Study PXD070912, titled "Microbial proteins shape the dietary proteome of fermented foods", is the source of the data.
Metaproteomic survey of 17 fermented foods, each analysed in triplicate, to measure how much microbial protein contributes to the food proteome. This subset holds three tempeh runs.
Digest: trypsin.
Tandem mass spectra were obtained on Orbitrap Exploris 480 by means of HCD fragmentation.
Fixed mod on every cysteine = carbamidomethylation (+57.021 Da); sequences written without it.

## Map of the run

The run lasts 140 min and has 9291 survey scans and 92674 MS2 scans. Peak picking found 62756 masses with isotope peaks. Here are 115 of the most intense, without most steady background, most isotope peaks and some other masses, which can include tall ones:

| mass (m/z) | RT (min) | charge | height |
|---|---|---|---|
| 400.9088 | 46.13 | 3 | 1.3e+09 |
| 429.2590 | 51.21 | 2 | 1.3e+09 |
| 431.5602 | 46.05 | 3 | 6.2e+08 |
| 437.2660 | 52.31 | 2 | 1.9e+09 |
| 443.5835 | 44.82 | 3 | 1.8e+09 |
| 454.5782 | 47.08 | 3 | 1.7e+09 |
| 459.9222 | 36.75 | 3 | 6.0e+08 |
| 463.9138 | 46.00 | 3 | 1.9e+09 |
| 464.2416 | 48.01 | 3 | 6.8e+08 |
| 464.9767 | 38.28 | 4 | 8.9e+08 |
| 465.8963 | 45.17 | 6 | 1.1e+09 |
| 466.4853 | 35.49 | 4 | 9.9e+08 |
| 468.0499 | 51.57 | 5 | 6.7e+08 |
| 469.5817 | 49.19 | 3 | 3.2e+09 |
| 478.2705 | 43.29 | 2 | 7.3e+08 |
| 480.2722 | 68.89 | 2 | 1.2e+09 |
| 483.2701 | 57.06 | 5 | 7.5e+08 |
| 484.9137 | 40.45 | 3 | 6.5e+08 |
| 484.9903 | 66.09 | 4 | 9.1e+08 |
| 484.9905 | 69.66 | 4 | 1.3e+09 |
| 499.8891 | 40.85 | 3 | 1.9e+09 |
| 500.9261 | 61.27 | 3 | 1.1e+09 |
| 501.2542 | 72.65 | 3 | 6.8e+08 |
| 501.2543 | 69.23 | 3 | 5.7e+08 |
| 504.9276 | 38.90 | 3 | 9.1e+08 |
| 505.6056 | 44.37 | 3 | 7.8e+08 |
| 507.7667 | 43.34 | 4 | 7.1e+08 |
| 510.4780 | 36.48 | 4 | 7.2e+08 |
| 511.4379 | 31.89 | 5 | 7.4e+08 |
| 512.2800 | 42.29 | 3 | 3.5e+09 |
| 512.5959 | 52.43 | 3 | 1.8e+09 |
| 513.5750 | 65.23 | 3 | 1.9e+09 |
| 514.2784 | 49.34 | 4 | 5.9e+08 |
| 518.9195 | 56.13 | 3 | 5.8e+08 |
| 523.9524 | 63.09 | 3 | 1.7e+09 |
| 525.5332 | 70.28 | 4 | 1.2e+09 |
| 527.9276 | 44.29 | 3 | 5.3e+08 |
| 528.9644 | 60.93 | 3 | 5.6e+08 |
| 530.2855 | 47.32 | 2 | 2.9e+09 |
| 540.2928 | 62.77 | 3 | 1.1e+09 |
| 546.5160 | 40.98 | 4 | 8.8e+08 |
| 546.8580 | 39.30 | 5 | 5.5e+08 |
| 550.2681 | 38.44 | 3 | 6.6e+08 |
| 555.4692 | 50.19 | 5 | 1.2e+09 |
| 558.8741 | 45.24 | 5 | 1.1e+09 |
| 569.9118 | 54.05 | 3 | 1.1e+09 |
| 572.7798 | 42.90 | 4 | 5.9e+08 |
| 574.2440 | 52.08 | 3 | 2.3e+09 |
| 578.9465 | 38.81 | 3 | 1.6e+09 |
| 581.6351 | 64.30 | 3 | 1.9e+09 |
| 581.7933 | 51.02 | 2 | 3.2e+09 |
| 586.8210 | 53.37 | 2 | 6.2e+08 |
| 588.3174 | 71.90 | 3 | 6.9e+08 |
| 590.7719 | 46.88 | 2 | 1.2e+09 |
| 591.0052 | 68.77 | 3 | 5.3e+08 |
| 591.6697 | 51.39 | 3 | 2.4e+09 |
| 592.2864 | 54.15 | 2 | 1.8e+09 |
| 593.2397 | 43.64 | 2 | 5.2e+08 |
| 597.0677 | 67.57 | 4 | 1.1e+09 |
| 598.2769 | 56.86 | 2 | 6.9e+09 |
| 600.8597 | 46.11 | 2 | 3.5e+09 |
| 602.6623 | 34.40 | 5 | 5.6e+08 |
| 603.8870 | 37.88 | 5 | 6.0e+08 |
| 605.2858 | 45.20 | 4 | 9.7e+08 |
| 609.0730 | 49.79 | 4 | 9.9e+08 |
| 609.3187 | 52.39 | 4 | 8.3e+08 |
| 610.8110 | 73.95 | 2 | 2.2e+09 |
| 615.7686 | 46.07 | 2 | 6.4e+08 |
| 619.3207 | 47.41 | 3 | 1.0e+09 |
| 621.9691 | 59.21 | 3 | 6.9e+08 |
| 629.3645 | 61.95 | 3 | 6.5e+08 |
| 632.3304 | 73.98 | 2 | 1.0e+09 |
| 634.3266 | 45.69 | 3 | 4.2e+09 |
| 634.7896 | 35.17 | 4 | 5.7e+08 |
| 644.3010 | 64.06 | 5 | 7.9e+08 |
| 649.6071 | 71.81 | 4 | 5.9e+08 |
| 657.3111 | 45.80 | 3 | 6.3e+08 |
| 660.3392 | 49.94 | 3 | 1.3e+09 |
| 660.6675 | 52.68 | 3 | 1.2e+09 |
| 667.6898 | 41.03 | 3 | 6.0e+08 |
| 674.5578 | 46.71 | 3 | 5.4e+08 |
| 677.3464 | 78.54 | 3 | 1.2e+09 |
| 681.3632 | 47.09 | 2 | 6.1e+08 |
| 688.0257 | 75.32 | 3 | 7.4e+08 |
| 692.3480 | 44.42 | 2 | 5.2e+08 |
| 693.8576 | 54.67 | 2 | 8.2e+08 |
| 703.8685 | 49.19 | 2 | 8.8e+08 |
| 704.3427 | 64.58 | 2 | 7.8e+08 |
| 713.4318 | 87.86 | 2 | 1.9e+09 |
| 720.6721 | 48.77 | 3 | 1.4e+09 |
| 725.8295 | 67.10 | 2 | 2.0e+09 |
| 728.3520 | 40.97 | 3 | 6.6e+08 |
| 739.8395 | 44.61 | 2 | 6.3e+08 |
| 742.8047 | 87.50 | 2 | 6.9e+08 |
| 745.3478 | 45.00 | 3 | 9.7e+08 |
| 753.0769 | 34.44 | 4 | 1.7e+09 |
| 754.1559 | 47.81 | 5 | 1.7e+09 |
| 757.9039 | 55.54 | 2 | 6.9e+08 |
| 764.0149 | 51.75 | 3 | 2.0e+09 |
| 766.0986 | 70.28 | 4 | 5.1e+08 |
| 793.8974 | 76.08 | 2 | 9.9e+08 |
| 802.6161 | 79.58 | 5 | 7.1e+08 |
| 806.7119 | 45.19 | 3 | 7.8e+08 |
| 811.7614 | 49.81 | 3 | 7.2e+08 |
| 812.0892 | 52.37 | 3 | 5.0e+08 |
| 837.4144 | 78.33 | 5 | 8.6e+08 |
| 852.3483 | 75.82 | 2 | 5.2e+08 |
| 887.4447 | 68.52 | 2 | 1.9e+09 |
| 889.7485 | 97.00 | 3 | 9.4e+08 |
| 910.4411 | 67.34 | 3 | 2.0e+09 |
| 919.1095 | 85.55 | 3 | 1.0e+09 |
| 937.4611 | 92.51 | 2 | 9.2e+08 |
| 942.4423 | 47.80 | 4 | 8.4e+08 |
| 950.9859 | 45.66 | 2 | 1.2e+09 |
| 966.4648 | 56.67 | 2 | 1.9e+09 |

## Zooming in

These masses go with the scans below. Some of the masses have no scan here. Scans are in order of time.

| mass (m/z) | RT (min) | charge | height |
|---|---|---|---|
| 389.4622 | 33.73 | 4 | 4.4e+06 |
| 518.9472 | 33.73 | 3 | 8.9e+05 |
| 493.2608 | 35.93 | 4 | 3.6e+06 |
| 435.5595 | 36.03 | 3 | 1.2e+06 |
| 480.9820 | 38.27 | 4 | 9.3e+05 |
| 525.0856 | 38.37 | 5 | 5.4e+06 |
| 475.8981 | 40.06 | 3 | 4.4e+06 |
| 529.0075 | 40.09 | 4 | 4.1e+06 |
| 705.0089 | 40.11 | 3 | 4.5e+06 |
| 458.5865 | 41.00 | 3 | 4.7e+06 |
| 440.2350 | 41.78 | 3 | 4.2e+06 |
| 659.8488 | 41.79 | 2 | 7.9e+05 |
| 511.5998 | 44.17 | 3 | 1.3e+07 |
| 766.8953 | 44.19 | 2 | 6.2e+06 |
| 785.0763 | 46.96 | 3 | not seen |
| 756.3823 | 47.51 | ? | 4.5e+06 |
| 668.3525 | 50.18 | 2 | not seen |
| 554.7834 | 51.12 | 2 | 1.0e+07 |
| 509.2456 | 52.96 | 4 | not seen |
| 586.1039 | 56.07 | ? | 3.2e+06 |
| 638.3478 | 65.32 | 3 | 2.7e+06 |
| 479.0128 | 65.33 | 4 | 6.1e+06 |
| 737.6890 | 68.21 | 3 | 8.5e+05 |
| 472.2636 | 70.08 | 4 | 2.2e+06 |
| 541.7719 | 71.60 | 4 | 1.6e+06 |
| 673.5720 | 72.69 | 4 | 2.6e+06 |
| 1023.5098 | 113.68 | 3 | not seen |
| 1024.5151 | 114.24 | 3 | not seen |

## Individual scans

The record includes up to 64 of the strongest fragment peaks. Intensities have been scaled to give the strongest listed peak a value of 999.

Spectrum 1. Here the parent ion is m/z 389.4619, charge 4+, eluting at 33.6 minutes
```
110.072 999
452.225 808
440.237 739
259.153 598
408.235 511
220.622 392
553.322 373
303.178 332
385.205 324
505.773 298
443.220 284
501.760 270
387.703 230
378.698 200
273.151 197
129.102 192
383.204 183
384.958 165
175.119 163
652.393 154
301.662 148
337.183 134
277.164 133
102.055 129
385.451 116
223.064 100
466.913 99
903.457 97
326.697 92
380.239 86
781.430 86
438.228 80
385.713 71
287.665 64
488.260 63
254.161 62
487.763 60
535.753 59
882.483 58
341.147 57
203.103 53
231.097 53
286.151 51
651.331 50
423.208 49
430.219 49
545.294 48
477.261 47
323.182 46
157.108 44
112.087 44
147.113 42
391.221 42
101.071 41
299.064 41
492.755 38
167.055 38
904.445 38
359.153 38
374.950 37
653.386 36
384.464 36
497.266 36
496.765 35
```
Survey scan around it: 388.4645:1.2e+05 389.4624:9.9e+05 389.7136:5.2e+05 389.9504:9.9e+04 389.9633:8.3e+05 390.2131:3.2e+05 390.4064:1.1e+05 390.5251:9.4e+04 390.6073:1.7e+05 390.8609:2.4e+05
Ions assigned: 175.119 (y1 +R), 303.178 (y2 +Q), 440.237 (y3 +H), 220.622 (y3++), 553.322 (y4 +L), 277.164 (y4++), 652.393 (y5 +V), 326.697 (y5++), 781.430 (y6 +E), 391.221 (y6++), 882.483 (y7 +T), 477.261 (y8++ +A), 505.773 (y9++ +G), 383.204 (y10+++ +H), 466.913 (y13+++ +PPG), 254.161 (b2 +RP), 408.235 (b4 +PG), 545.294 (b5 +H), 273.151 (b5++), 301.662 (b6++ +G), 337.183 (b7++ +A), 387.703 (b8++ +T), 452.225 (b9++ +E), 501.760 (b10++ +V), 157.108 (y1-H2O), 286.151 (y2-NH3), 423.208 (y3-NH3), 496.765 (y9-H2O++), 378.698 (b8-H2O++), 443.220 (b9-H2O++), 492.755 (b10-H2O++), 380.239 (a4), 384.958 (p-H2O++++), 385.205 (p-NH3++++), 203.103 (int(TE-CO)), 231.097 (int(TE)), 359.153 (int(GATE)), 101.071 (Imm-Q), 102.055 (Imm-E), 110.072 (Imm-H), 112.087 (Imm-R-NH3), 497.266 (y9-H2O++ 13C)
Proposed sequence: RPPGHGATEVLHQR (confidence 99%)

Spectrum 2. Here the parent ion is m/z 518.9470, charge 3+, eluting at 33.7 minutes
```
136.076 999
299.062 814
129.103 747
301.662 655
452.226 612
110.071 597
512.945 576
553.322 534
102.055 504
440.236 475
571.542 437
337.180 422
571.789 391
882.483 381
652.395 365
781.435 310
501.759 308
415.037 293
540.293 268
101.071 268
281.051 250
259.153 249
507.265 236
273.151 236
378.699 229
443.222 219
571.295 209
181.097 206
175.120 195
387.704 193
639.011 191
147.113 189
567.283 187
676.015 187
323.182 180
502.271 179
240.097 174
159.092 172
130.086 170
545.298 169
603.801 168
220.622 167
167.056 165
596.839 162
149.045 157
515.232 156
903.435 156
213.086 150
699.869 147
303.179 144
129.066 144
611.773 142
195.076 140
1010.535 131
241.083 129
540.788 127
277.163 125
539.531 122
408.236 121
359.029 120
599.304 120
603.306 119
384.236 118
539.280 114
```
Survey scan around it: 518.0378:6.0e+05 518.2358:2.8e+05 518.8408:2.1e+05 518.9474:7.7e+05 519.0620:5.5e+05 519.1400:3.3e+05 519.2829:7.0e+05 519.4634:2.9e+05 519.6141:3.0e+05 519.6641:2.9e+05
The same neutral mass as scan 1, at another charge and at about the same time. The peaks in common include that scan's y2, y3, y3++, y4, y4++, y5, y6 and y7.
Ions assigned: 175.120 (y1 +R), 303.179 (y2 +Q), 440.236 (y3 +H), 220.622 (y3++), 553.322 (y4 +L), 277.163 (y4++), 652.395 (y5 +V), 781.435 (y6 +E), 882.483 (y7 +T), 1010.535 (y9 +GA), 699.869 (y13++), 408.236 (b4), 545.298 (b5 +H), 273.151 (b5++), 301.662 (b6++ +G), 337.180 (b7++ +A), 387.704 (b8++ +T), 903.435 (b9 +E), 452.226 (b9++), 501.759 (b10++ +V), 378.699 (b8-H2O++), 443.222 (b9-H2O++), 512.945 (p-H2O+++), 129.066 (int(GA)), 101.071 (Imm-Q), 102.055 (Imm-E), 110.071 (Imm-H)
Proposed sequence: RPPGHGATEVLHQR (confidence 99%)

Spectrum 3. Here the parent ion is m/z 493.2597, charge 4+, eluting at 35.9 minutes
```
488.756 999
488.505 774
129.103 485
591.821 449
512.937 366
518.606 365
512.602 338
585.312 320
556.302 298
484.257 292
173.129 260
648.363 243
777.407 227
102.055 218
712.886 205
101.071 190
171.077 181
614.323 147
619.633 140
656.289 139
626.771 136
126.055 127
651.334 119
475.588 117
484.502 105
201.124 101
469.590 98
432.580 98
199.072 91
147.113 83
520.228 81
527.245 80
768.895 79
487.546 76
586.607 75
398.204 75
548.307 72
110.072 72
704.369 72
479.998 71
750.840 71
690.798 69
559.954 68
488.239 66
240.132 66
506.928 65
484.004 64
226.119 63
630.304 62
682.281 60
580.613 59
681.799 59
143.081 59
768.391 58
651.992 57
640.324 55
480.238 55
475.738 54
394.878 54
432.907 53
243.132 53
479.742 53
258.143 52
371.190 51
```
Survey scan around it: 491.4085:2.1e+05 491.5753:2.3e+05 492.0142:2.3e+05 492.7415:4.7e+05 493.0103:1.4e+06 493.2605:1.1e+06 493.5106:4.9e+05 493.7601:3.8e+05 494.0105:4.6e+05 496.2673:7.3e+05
Ions assigned: 147.113 (y1 +K), 484.257 (y8++), 548.307 (y9++ +K), 591.821 (y10++ +S), 648.363 (y11++ +I), 432.580 (y11+++), 712.886 (y12++ +E), 475.588 (y12+++), 777.407 (y13++ +E), 518.606 (y13+++), 556.302 (y14+++ +L), 585.312 (y15+++ +S), 614.323 (y16+++ +S), 129.103 (y1-H2O), 258.143 (y2-NH3), 704.369 (y12-NH3++), 768.895 (y13-NH3++), 199.072 (b2-NH3), 398.204 (b4-H2O), 527.245 (b5-H2O), 656.289 (b6-H2O), 101.071 (a1), 488.505 (p-H2O++++), 488.756 (p-NH3++++), 173.129 (int(SL-CO)), 201.124 (int(SL)), 102.055 (Imm-E), 110.072 (Imm-H)
Proposed sequence: QSSLEEISKHRAEAQQK with an M+1 precursor (confidence 99%)

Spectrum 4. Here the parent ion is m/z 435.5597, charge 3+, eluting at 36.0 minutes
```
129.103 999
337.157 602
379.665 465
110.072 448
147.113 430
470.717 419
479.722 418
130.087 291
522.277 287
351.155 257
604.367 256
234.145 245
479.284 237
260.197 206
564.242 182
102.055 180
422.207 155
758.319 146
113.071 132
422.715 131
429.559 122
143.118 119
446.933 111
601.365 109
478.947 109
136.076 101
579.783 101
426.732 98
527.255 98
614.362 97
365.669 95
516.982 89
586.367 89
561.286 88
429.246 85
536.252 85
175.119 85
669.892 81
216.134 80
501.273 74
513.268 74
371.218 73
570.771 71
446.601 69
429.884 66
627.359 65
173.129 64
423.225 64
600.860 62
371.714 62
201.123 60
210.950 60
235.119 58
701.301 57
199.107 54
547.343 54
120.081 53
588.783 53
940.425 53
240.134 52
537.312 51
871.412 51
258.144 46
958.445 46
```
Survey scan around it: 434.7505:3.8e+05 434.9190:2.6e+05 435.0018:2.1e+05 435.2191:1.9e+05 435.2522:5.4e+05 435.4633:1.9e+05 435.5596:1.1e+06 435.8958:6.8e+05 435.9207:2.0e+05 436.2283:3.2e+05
Ions assigned: 147.113 (y1 +K), 234.145 (y2 +S), 547.343 (y5 +ISI), 604.367 (y6 +G), 371.218 (y7++ +H), 564.242 (b4), 701.301 (b5 +H), 351.155 (b5++), 758.319 (b6 +G), 379.665 (b6++), 871.412 (b7 +I), 958.445 (b8 +S), 479.722 (b8++), 579.783 (b10++ +IS), 129.103 (y1-H2O), 130.087 (y1-NH3), 216.134 (y2-H2O), 426.732 (y8-H2O++), 940.425 (b8-H2O), 470.717 (b8-H2O++), 527.255 (b9-H2O++), 570.771 (b10-H2O++), 429.559 (p-H2O+++), 429.884 (p-NH3+++), 173.129 (int(IS-CO)), 201.123 (int(IS)), 240.134 (int(GIS-H2O)), 258.144 (int(GIS)), 102.055 (Imm-E), 110.072 (Imm-H), 136.076 (Imm-Y)
Proposed sequence: YRDEHGISISK (confidence 99%)

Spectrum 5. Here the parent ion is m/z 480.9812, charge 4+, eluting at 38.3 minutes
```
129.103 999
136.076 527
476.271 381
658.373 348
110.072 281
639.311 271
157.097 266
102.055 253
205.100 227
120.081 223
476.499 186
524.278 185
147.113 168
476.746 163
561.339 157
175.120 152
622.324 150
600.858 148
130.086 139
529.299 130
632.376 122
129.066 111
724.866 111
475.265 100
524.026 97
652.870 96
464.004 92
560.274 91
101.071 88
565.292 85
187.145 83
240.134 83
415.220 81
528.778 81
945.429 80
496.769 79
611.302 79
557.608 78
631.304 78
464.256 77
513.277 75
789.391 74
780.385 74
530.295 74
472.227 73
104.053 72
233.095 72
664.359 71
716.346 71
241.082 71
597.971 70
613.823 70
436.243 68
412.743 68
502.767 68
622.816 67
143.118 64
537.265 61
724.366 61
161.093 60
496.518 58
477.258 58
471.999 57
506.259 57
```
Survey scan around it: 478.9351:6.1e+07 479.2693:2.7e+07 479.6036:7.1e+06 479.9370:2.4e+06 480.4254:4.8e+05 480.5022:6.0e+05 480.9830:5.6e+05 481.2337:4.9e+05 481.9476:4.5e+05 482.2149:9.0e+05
Ions assigned: 147.113 (y1 +K), 561.339 (y5), 632.376 (y6 +A), 506.259 (y9++ +TDY), 716.346 (y13++), 780.385 (y14++ +K), 233.095 (b2 +TM), 129.103 (y1-H2O), 130.086 (y1-NH3), 472.227 (b4-H2O), 205.100 (a2), 101.071 (Imm-Q), 102.055 (Imm-E), 104.053 (Imm-M), 136.076 (Imm-Y)
Proposed sequence: TMEKAGEYTDYASQKAK (confidence 90%)

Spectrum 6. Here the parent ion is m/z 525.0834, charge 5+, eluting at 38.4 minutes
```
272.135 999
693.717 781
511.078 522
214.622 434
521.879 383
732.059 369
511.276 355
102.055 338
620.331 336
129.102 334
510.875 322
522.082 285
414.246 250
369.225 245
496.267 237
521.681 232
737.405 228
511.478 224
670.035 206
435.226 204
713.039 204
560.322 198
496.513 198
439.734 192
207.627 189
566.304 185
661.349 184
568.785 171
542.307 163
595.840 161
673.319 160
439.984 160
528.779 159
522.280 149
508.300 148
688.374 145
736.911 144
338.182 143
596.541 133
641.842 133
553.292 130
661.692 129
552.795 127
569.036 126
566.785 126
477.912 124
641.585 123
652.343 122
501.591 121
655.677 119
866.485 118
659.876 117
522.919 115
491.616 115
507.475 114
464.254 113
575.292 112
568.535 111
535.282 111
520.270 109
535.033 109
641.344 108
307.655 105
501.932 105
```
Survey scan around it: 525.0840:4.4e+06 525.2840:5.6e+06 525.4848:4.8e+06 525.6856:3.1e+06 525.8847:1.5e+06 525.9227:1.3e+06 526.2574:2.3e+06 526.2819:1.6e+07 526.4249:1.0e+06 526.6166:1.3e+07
Ions assigned: 414.246 (y4), 207.627 (y4++), 542.307 (y6 +GA), 866.485 (y10), 560.322 (y12++ +PR), 595.840 (y13++ +A), 659.876 (y14++ +Q), 688.374 (y15++ +G), 736.911 (y16++ +P), 491.616 (y16+++), 553.292 (y18+++ +GQ), 670.035 (y21+++ +PRP), 693.717 (y22+++ +A), 732.059 (y23+++ +D), 214.622 (b3++ +RRD), 272.135 (b4++ +D), 307.655 (b5++ +A), 511.276 (b9++), 575.292 (b10++ +Q), 652.343 (b12++ +PG), 435.226 (b12+++), 477.912 (b13+++ +Q), 501.591 (b14+++ +A), 713.039 (b21+++), 566.785 (b10-NH3++), 521.681 (p-NH3^5), 521.879 (p-NH3^5 13C), 522.082 (p-NH3^5 13C2), 522.280 (p-NH3^5 13C3)
Proposed sequence: RRDDAPRPGQPGQAPRPAGVGAPARA (confidence 99%)

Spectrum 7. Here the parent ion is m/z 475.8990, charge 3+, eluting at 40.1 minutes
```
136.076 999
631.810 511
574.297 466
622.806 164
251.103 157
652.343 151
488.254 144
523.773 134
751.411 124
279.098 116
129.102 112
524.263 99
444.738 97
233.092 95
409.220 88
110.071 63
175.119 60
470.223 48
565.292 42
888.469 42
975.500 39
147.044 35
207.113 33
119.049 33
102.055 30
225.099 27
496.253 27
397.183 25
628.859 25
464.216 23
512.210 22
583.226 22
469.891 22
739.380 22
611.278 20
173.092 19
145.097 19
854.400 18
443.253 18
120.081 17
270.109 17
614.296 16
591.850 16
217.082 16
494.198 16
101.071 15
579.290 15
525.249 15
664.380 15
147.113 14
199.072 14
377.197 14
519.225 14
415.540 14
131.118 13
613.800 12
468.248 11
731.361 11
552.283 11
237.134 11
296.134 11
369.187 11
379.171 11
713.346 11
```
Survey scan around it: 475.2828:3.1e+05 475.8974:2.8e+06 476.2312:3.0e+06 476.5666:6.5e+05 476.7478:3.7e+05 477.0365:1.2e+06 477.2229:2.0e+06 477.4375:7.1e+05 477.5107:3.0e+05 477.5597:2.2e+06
Ions assigned: 175.119 (y1 +R), 409.220 (y3 +YA), 652.343 (y5 +KD), 751.411 (y6 +V), 888.469 (y7 +H), 444.738 (y7++), 975.500 (y8 +S), 488.254 (y8++), 523.773 (y9++ +A), 574.297 (y10++ +T), 631.810 (y11++ +D), 279.098 (b2 +YD), 565.292 (y10-H2O++), 622.806 (y11-H2O++), 251.103 (a2), 469.891 (p-H2O+++), 470.223 (p-NH3+++), 713.346 (p++), 145.097 (int(TA-CO)), 173.092 (int(TA)), 199.072 (int(DT-H2O)), 217.082 (int(DT)), 225.099 (int(SH)), 237.134 (int(HV)), 296.134 (int(ASH)), 397.183 (int(TASH)), 110.071 (Imm-H), 136.076 (Imm-Y)
Proposed sequence: YDTASHVKDYAR (confidence 99%)

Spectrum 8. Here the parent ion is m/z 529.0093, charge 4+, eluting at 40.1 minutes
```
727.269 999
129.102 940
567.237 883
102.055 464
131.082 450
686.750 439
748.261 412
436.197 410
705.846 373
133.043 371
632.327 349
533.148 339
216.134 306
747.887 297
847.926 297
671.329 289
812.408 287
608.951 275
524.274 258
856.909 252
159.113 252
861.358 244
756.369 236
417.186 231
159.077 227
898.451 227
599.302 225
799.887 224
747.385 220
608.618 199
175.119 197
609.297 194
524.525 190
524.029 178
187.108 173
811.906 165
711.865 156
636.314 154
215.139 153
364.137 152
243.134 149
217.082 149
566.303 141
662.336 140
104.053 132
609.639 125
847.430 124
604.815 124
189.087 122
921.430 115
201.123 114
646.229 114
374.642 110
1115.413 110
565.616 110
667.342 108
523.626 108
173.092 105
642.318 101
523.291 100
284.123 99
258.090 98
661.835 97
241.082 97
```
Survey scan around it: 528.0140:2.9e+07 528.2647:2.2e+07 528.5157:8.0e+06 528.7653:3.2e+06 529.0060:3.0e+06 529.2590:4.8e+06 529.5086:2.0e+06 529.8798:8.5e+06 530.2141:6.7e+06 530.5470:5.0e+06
Ions assigned: 175.119 (y1 +R), 523.291 (y8++), 604.815 (y9++ +Y), 662.336 (y10++ +D), 705.846 (y11++ +S), 756.369 (y12++ +T), 799.887 (y13++ +S), 856.909 (y14++ +N), 921.430 (y15++ +E), 159.077 (b2 +SA), 131.082 (a2), 102.055 (Imm-E)
Proposed sequence: SAIENSTSDYDKEKLQER (confidence 99%)

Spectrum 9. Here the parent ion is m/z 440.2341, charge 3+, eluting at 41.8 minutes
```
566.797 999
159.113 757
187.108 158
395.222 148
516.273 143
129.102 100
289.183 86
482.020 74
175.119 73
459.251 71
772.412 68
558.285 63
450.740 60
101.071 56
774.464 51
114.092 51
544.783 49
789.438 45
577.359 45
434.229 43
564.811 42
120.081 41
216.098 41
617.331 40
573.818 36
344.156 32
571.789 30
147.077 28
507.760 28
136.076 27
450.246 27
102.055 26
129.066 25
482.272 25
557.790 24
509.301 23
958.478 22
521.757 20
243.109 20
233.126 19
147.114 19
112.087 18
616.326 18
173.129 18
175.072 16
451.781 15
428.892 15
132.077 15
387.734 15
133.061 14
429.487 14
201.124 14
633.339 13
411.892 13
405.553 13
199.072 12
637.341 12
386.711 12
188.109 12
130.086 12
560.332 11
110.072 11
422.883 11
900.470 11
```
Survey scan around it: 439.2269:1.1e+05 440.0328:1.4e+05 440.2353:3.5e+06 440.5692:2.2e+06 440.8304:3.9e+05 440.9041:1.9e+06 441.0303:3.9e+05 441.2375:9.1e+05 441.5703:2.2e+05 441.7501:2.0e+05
Ions assigned: 175.119 (y1 +R), 577.359 (y4 +FVR), 289.183 (y4++), 789.438 (y6 +PD), 395.222 (y6++), 459.251 (y7++ +Q), 516.273 (y8++ +N), 566.797 (y9++ +T), 616.326 (y10++ +V), 187.108 (b2 +SV), 560.332 (y4-NH3), 772.412 (y6-NH3), 386.711 (y6-NH3++), 900.470 (y7-NH3), 450.246 (y7-H2O++), 450.740 (y7-NH3++), 507.760 (y8-NH3++), 557.790 (y9-H2O++), 558.285 (y9-NH3++), 159.113 (a2), 434.229 (p-H2O+++), 173.129 (int(VT-CO)), 201.124 (int(VT)), 216.098 (int(TN)), 243.109 (int(NQ)), 344.156 (int(TNQ)), 101.071 (Imm-Q), 112.087 (Imm-R-NH3), 120.081 (Imm-F), 188.109 (b2 13C)
Proposed sequence: SVTNQPDFVRR (confidence 99%)

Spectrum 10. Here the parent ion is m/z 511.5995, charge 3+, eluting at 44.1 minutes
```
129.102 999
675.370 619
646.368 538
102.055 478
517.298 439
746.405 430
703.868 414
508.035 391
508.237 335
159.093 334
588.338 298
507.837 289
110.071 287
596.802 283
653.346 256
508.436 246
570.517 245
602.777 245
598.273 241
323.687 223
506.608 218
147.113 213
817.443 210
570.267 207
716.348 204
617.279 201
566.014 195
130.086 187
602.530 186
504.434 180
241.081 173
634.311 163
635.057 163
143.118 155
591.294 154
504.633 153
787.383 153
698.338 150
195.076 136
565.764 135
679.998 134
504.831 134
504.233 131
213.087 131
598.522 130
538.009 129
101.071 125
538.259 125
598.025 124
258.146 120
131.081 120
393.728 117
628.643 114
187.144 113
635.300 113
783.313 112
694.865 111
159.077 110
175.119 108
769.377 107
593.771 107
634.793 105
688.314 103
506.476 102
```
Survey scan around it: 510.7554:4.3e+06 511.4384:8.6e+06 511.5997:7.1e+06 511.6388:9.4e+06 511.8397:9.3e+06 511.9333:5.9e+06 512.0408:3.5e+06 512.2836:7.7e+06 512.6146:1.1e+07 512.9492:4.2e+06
Ions assigned: 147.113 (y1 +K), 517.298 (y5), 588.338 (y6 +A), 675.370 (y7 +S), 746.405 (y8 +A), 817.443 (y9 +A), 258.146 (b2 +EK), 617.279 (b5 +TEE), 716.348 (b6 +V), 787.383 (b7 +A), 129.102 (y1-H2O), 130.086 (y1-NH3), 698.338 (b6-H2O), 769.377 (b7-H2O), 102.055 (a1)
Proposed sequence: EKTEEVAASAGEALK (confidence 99%)

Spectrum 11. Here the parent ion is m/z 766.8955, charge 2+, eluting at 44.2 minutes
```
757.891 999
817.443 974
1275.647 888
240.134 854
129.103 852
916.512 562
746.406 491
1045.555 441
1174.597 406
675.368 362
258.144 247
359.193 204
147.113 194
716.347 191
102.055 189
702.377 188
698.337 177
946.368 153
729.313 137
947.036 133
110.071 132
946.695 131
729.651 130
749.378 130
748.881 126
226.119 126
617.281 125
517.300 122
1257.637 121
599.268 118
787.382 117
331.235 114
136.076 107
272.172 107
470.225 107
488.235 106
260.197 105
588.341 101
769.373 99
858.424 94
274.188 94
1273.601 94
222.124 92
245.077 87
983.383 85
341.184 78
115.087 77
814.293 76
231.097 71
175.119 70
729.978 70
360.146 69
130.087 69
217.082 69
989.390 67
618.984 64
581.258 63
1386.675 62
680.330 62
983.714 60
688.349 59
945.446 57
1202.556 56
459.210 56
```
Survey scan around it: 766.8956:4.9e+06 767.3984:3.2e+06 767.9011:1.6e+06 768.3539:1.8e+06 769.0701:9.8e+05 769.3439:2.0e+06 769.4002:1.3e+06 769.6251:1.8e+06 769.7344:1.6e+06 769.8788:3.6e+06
Same neutral mass as scan 10, in a different charge state and at about the same time. Shared peaks include scan 10's b6, b7, y1, y5, y6, y7, y8 and y9.
Ions assigned: 147.113 (y1 +K), 260.197 (y2 +L), 331.235 (y3 +A), 517.300 (y5 +GE), 588.341 (y6 +A), 675.368 (y7 +S), 746.406 (y8 +A), 817.443 (y9 +A), 916.512 (y10 +V), 1045.555 (y11 +E), 1174.597 (y12 +E), 1275.647 (y13 +T), 702.377 (y14++ +K), 258.144 (b2 +EK), 359.193 (b3 +T), 488.235 (b4 +E), 617.281 (b5 +E), 716.347 (b6 +V), 787.382 (b7 +A), 858.424 (b8 +A), 945.446 (b9 +S), 1202.556 (b12 +AGE), 1273.601 (b13 +A), 1386.675 (b14 +L), 129.103 (y1-H2O), 130.087 (y1-NH3), 1257.637 (y13-H2O), 240.134 (b2-H2O), 341.184 (b3-H2O), 470.225 (b4-H2O), 599.268 (b5-H2O), 698.337 (b6-H2O), 769.373 (b7-H2O), 102.055 (a1), 688.349 (a6), 757.891 (p-H2O++), 231.097 (int(TE)), 459.210 (int(TEEV))
Proposed sequence: EKTEEVAASAGEALK (confidence 99%)

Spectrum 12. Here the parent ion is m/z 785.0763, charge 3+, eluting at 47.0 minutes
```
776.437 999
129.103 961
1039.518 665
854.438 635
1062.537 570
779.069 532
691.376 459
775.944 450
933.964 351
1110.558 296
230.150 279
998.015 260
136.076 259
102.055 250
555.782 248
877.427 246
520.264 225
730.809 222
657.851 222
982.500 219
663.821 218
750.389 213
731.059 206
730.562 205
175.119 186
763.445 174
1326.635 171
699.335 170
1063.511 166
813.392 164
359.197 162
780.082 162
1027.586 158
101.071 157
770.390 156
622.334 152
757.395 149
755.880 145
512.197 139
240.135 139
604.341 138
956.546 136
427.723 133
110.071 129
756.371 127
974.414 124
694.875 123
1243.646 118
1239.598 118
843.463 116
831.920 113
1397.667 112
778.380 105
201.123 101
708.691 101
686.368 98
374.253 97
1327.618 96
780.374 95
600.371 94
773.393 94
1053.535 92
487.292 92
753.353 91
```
Ions assigned: 175.119 (y1 +R), 374.253 (y3 +KA), 604.341 (y5 +TE), 691.376 (y6 +S), 854.438 (y7 +Y), 427.723 (y7++), 982.500 (y8 +Q), 1039.518 (y9 +G), 520.264 (y9++), 1110.558 (y10 +A), 555.782 (y10++), 1239.598 (y11 +E), 1326.635 (y12 +S), 663.821 (y12++), 1397.667 (y13 +A), 699.335 (y13++), 755.880 (y14++ +I), 813.392 (y15++ +D), 877.427 (y16++ +Q), 933.964 (y17++ +L), 998.015 (y18++ +K), 1062.537 (y19++ +E), 708.691 (y19+++), 230.150 (b2 +TK), 359.197 (b3 +E), 487.292 (b4 +K), 600.371 (b5 +L), 843.463 (b7 +QD), 956.546 (b8 +I), 1027.586 (b9 +A), 1243.646 (b11 +SE), 622.334 (b11++), 657.851 (b12++ +A), 686.368 (b13++ +G), 750.389 (b14++ +Q), 831.920 (b15++ +Y), 1053.535 (y19-H2O++), 779.069 (p-H2O+++), 101.071 (Imm-Q), 102.055 (Imm-E), 136.076 (Imm-Y)
Proposed sequence: TKEKLQDIASEAGQYSTEKAR (confidence 99%)

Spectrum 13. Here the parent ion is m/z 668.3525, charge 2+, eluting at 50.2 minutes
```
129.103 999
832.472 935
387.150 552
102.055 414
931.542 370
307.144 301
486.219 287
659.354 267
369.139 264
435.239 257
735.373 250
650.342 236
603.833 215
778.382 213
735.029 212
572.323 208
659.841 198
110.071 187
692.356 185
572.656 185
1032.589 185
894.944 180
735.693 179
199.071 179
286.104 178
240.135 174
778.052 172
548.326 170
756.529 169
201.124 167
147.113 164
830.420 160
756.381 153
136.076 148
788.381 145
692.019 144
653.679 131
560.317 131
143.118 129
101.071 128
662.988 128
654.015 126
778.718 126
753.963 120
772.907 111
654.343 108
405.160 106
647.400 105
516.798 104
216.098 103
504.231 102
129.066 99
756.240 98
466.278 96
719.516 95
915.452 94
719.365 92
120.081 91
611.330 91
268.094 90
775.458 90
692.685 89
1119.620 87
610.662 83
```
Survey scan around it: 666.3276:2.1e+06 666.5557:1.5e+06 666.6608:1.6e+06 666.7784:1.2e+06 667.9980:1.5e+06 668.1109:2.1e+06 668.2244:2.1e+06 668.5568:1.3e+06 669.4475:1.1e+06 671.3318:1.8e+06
Ions assigned: 147.113 (y1 +K), 307.144 (y2 +C), 435.239 (y3 +K), 548.326 (y4 +I), 775.458 (y6 +QV), 832.472 (y7 +G), 931.542 (y8 +V), 466.278 (y8++), 1032.589 (y9 +T), 516.798 (y9++), 1119.620 (y10 +S), 560.317 (y10++), 603.833 (y11++ +S), 405.160 (b4), 504.231 (b5 +V), 788.381 (b8 +GQV), 129.103 (y1-H2O), 199.071 (b2-H2O), 286.104 (b3-H2O), 387.150 (b4-H2O), 486.219 (b5-H2O), 102.055 (a1), 659.841 (p-NH3++), 201.124 (int(TV)), 101.071 (Imm-Q)
Proposed sequence: [Acetyl]-SSSTVGQVIKCK (confidence 99%)

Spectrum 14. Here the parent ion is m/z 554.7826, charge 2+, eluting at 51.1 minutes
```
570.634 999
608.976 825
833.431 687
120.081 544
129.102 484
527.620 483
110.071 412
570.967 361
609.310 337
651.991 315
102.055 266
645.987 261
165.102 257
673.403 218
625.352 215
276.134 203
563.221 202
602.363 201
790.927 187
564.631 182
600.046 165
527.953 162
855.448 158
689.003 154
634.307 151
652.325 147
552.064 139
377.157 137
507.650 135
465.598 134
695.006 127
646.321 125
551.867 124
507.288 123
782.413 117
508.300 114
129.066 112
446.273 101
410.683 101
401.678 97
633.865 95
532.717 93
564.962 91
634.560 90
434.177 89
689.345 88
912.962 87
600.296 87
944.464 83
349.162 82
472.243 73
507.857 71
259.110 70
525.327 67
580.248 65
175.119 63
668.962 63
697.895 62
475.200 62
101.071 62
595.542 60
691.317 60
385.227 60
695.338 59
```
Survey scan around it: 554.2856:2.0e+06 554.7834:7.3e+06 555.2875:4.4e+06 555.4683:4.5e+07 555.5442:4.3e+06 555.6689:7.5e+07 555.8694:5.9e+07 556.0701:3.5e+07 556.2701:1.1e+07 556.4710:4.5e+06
Ions assigned: 175.119 (y1 +R), 446.273 (y4 +ALS), 602.363 (y6 +GV), 673.403 (y7 +A), 833.431 (y8 +C), 276.134 (b2 +FQ), 944.464 (y9-NH3), 472.243 (y9-H2O++), 259.110 (b2-NH3), 101.071 (Imm-Q), 120.081 (Imm-F)
Proposed sequence: FQCAGVALSR (confidence 99%)

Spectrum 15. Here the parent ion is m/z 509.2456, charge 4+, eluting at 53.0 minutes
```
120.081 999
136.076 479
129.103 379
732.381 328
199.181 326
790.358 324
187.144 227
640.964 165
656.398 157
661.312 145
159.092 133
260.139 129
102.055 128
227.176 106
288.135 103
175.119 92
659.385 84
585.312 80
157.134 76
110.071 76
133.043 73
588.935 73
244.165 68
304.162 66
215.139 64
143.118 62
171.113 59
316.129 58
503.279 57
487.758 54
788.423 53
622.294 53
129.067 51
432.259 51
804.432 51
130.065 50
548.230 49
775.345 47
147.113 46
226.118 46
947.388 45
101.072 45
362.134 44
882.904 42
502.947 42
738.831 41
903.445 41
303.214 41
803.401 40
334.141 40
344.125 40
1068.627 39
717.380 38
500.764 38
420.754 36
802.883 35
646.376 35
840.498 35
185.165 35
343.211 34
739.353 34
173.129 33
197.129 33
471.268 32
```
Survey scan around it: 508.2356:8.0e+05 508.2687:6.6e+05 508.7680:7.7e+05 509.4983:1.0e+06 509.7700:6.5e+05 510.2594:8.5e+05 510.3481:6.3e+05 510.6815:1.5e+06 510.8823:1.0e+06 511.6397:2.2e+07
Ions assigned: 175.119 (y1 +R), 303.214 (y2 +K), 432.259 (y3 +E), 659.385 (y5 +NI), 788.423 (y6 +E), 487.758 (y7++ +W), 738.831 (y11++), 802.883 (y12++ +K), 882.904 (y13++ +C), 588.935 (y13+++), 640.964 (y15+++ +GV), 171.113 (b2 +LG), 143.118 (a2), 102.055 (Imm-E), 133.043 (Imm-C(cam)), 159.092 (Imm-W)
Proposed sequence: LGVCKEEEDWENIEKR (confidence 90%)

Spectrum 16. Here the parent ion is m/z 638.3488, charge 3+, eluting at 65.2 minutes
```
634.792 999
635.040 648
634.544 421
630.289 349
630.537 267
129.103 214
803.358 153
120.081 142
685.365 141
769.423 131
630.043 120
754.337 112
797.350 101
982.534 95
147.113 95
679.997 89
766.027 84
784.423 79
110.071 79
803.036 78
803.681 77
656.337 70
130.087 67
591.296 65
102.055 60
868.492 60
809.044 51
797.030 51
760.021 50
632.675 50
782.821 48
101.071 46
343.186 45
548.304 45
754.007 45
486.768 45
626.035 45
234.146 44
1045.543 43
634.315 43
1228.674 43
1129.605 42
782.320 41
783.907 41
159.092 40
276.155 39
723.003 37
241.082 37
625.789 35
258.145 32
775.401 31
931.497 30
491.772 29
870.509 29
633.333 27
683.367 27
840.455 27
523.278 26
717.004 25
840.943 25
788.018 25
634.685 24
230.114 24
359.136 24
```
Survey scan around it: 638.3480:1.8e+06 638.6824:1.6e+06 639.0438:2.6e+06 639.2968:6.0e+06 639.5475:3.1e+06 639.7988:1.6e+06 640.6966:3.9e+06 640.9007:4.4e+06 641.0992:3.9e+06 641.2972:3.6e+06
Ions assigned: 147.113 (y1 +K), 234.146 (y2 +S), 548.304 (y5 +SNI), 685.365 (y6 +H), 343.186 (y6++), 784.423 (y7 +V), 931.497 (y8 +F), 1045.543 (y9 +N), 523.278 (y9++), 656.337 (b6), 769.423 (b7 +I), 868.492 (b8 +V), 982.534 (b9 +N), 491.772 (b9++), 1129.605 (b10 +F), 1228.674 (b11 +V), 683.367 (b12++ +H), 783.907 (b14++ +SN), 840.455 (b15++ +I), 129.103 (y1-H2O), 130.087 (y1-NH3), 775.401 (b14-NH3++), 632.675 (p-NH3+++), 110.071 (Imm-H), 120.081 (Imm-F)
Proposed sequence: SSIRPDIVNFVHSNISK (confidence 99%)

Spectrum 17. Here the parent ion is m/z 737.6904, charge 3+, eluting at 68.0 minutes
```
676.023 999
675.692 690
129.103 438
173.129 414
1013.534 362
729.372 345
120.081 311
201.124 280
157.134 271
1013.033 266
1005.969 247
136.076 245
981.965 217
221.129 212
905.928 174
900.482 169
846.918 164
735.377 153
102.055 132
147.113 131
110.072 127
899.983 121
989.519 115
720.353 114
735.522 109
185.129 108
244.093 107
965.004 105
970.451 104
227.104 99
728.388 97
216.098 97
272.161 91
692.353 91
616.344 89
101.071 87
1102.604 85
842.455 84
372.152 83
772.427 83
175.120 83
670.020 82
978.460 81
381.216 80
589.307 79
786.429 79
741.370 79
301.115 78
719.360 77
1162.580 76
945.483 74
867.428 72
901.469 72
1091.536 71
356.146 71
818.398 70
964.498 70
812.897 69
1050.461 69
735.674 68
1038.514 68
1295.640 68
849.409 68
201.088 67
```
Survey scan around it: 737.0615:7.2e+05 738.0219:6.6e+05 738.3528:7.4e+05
Ions assigned: 147.113 (y1 +K), 849.409 (y8), 978.460 (y9 +E), 1091.536 (y10 +I), 1162.580 (y11 +A), 812.897 (y15++), 905.928 (y17++ +GE), 970.451 (y18++ +E), 1005.969 (y19++ +A), 201.124 (b2 +SL), 272.161 (b3 +A), 129.103 (y1-H2O), 173.129 (a2), 102.055 (Imm-E), 120.081 (Imm-F)
Proposed sequence: SLAEGESVEFAIESESDGRAK (confidence 90%)

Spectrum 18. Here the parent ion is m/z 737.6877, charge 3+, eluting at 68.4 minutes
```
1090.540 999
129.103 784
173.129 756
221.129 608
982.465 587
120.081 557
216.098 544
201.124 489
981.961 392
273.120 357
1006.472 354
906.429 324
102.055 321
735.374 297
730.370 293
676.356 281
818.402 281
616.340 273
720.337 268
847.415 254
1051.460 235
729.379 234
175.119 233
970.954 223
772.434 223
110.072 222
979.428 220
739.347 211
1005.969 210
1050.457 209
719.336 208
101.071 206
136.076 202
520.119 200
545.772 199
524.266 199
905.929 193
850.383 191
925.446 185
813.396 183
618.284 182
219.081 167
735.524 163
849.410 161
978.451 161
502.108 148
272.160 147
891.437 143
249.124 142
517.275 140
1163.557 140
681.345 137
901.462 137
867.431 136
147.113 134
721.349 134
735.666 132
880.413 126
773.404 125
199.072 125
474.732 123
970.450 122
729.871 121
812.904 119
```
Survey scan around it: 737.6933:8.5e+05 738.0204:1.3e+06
Same precursor as scan 17 and at about the same time. Shared peaks include that scan's b3, y1, y8, y9, y15++, y17++, y18++ and y19++.
Ions assigned: 147.113 (y1 +K), 849.410 (y8), 978.451 (y9 +E), 812.904 (y15++), 905.929 (y17++ +GE), 970.450 (y18++ +E), 1005.969 (y19++ +A), 201.124 (b2 +SL), 272.160 (b3 +A), 129.103 (y1-H2O), 173.129 (a2), 102.055 (Imm-E), 120.081 (Imm-F), 906.429 (y17++ 13C), 970.954 (y18++ 13C), 1006.472 (y19++ 13C)
Proposed sequence: SLAEGESVEFAIESESDGRAK (confidence 90%)

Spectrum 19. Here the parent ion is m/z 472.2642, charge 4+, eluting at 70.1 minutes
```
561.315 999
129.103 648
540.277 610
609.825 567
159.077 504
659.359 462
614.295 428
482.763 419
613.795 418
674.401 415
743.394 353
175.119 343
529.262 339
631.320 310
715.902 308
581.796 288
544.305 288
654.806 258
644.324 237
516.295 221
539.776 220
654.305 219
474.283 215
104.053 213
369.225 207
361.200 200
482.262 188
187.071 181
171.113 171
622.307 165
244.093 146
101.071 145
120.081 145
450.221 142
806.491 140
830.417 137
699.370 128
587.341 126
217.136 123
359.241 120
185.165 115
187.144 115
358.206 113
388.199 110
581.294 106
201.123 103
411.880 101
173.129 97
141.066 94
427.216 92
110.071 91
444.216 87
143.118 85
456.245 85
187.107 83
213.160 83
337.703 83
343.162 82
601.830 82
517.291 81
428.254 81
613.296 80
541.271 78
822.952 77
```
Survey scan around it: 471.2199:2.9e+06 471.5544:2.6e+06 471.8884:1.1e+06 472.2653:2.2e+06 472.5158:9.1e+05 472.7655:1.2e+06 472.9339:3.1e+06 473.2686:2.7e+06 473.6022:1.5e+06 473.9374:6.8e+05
Ions assigned: 175.119 (y1 +R), 806.491 (y7), 544.305 (y10++ +GSH), 609.825 (y11++ +M), 659.359 (y12++ +V), 715.902 (y13++ +L), 822.952 (y15++ +DV), 171.113 (b2 +LG), 456.245 (b5 +ADV), 143.118 (a2), 428.254 (a5), 244.093 (int(GAD)), 343.162 (int(GADV)), 104.053 (Imm-M), 110.071 (Imm-H)
Proposed sequence: LGADVLVMGSHGYGLIKR (confidence 90%)

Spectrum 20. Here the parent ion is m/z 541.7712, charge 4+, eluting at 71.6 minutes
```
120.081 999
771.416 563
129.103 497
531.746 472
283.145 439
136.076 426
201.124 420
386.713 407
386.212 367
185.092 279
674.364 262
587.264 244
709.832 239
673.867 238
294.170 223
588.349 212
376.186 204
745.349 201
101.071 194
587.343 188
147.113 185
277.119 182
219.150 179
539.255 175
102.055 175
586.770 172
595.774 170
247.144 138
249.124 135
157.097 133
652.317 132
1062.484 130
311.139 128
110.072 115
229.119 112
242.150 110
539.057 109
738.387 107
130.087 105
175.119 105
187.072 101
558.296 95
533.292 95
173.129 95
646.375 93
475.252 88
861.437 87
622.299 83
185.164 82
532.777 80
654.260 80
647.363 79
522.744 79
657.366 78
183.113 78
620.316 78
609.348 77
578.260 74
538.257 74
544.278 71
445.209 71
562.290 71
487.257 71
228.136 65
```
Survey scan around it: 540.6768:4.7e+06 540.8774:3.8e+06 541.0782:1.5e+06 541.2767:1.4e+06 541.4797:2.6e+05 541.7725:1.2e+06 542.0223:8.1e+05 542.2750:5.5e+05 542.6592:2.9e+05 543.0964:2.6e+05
Ions assigned: 147.113 (y1 +K), 1062.484 (y9), 531.746 (y9++), 595.774 (y10++ +Q), 652.317 (y11++ +L), 709.832 (y12++ +D), 745.349 (y13++ +A), 247.144 (b2 +VF), 376.186 (b3 +E), 475.252 (b4 +V), 562.290 (b5 +S), 861.437 (b8 +LAD), 129.103 (y1-H2O), 130.087 (y1-NH3), 522.744 (y9-H2O++), 586.770 (y10-H2O++), 587.264 (y10-NH3++), 544.278 (b5-H2O), 657.366 (b6-H2O), 219.150 (a2), 101.071 (Imm-Q), 102.055 (Imm-E), 110.072 (Imm-H), 120.081 (Imm-F)
Proposed sequence: VFEVSLADLQGDEDHSFKK (confidence 99%)

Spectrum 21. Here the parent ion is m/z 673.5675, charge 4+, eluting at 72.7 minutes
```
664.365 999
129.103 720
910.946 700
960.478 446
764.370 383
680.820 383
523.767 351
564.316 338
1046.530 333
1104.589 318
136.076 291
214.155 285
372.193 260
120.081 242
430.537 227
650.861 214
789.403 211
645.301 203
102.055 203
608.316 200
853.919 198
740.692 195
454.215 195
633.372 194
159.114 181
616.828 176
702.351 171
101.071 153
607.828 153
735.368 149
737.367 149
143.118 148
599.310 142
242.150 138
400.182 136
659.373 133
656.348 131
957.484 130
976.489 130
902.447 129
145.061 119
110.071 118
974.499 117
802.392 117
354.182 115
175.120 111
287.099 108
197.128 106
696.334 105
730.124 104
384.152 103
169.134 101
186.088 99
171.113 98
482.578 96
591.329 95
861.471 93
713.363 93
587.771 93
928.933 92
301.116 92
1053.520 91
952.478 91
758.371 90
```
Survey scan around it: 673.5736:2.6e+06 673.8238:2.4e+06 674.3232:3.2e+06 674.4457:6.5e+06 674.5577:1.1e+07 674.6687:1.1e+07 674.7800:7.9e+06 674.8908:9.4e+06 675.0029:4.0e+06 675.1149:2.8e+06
Ions assigned: 175.120 (y1 +R), 789.403 (y13++), 853.919 (y14++ +E), 910.946 (y15++ +N), 960.478 (y16++ +V), 1053.520 (y18++ +GQ[Deamidated]), 802.392 (y21+++ +IAD), 287.099 (b4), 400.182 (b5 +I), 102.055 (Imm-E)
Proposed sequence: GGN[Deamidated]GIADGQ[Deamidated]VNETNLREAMEAVCKR (confidence 65%); GGN[Deamidated]GIADGQVNETNLREAMEAVCKR with an M+1 precursor (confidence 20%); other (confidence 15%)

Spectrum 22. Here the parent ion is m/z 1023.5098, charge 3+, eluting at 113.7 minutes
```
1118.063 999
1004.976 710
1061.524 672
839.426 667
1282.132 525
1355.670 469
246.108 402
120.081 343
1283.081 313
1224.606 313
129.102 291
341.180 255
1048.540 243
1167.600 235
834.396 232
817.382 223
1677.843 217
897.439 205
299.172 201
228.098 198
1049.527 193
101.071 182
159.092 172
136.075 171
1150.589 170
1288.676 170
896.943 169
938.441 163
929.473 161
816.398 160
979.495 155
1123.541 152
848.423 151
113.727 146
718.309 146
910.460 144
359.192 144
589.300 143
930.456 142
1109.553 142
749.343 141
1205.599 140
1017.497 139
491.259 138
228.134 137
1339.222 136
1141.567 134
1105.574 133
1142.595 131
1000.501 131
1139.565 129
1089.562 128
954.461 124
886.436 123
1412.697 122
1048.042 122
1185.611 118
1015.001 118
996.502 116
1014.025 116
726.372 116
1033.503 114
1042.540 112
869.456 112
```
Ions assigned: 491.259 (y4), 749.343 (y6 +EE), 848.423 (y7 +V), 1089.562 (y9 +QL), 1288.676 (y11 +AK), 726.372 (y12++ +Y), 1677.843 (y14 +PE), 839.426 (y14++), 896.943 (y15++ +D), 954.461 (y16++ +D), 1004.976 (y17++ +T), 1061.524 (y18++ +I), 1118.063 (y19++ +L), 1167.600 (y20++ +V), 1224.606 (y21++ +N), 1282.132 (y22++ +D), 1355.670 (y23++ +F), 246.108 (b3 +SGT), 359.192 (b4 +L), 834.396 (b8), 129.102 (y1-H2O), 1109.553 (y19-NH3++), 228.098 (b3-H2O), 341.180 (b4-H2O), 718.309 (b7-NH3), 816.398 (b8-H2O), 817.382 (b8-NH3), 929.473 (b9-H2O), 930.456 (b9-NH3), 1042.540 (b10-H2O), 1017.497 (p-H2O+++), 589.300 (int(PEYAK)), 101.071 (Imm-Q), 120.081 (Imm-F), 136.075 (Imm-Y), 159.092 (Imm-W), 897.439 (y15++ 13C)
Proposed sequence: SGTLFDNVLITDDPEYAKQLVEETWGK (confidence 99%)

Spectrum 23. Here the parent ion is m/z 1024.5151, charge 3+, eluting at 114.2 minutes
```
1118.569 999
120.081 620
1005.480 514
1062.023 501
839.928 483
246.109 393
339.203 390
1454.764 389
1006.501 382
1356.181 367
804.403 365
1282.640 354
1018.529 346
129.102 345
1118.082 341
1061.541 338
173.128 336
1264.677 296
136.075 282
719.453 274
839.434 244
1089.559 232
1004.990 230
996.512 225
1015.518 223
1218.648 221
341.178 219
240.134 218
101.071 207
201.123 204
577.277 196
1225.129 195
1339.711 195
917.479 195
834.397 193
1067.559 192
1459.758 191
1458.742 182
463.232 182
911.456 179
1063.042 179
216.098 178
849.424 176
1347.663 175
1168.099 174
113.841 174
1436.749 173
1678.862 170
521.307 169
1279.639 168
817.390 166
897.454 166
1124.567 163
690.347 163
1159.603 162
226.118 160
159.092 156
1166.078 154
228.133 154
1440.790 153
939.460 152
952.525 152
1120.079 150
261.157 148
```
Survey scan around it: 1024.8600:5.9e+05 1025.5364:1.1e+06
Ions assigned: 1218.648 (y10), 1678.862 (y14), 839.928 (y14++), 897.454 (y15++ +D), 1005.480 (y17++ +TD), 1062.023 (y18++ +I), 1118.569 (y19++ +L), 1168.099 (y20++ +V), 1225.129 (y21++ +N), 1282.640 (y22++ +D), 1356.181 (y23++ +F), 246.109 (b3 +SGT), 834.397 (b8), 129.102 (y1-H2O), 1159.603 (y20-NH3++), 1347.663 (y23-NH3++), 341.178 (b4-H2O), 817.390 (b8-NH3), 120.081 (Imm-F), 136.075 (Imm-Y), 159.092 (Imm-W)
Proposed sequence: SGTLFDNVLITDDPEYAKQ[Deamidated]LVEETWGK with an M+2 precursor (confidence 75%); other (confidence 25%)

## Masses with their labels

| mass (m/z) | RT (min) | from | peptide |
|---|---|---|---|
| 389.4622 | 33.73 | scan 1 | RPPGHGATEVLHQR |
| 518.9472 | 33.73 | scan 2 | RPPGHGATEVLHQR |
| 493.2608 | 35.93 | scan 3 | QSSLEEISKHRAEAQQK with an M+1 precursor |
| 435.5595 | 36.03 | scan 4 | YRDEHGISISK |
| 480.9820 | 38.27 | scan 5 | TMEKAGEYTDYASQKAK |
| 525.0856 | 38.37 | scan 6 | RRDDAPRPGQPGQAPRPAGVGAPARA |
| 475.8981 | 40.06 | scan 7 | YDTASHVKDYAR |
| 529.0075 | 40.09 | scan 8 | SAIENSTSDYDKEKLQER |
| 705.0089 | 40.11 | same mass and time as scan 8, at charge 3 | SAIENSTSDYDKEKLQER |
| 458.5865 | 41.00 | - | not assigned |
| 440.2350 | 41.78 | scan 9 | SVTNQPDFVRR |
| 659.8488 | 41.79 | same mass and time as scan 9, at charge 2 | SVTNQPDFVRR |
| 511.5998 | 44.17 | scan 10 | EKTEEVAASAGEALK |
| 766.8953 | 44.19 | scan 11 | EKTEEVAASAGEALK |
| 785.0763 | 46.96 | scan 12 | TKEKLQDIASEAGQYSTEKAR |
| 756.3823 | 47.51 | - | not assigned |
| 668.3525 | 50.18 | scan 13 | [Acetyl]-SSSTVGQVIKCK |
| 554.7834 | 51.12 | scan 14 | FQCAGVALSR |
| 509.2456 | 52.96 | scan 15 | LGVCKEEEDWENIEKR |
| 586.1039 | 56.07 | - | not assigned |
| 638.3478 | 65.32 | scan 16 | SSIRPDIVNFVHSNISK |
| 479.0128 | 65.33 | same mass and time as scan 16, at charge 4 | SSIRPDIVNFVHSNISK |
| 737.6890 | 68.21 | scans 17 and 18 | SLAEGESVEFAIESESDGRAK |
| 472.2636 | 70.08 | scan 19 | LGADVLVMGSHGYGLIKR |
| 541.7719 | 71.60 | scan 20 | VFEVSLADLQGDEDHSFKK |
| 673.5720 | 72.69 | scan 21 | GGN[Deamidated]GIADGQ[Deamidated]VNETNLREAMEAVCKR (uncertain) |
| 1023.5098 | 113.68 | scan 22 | SGTLFDNVLITDDPEYAKQLVEETWGK |
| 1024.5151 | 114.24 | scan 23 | SGTLFDNVLITDDPEYAKQ[Deamidated]LVEETWGK with an M+2 precursor (uncertain) |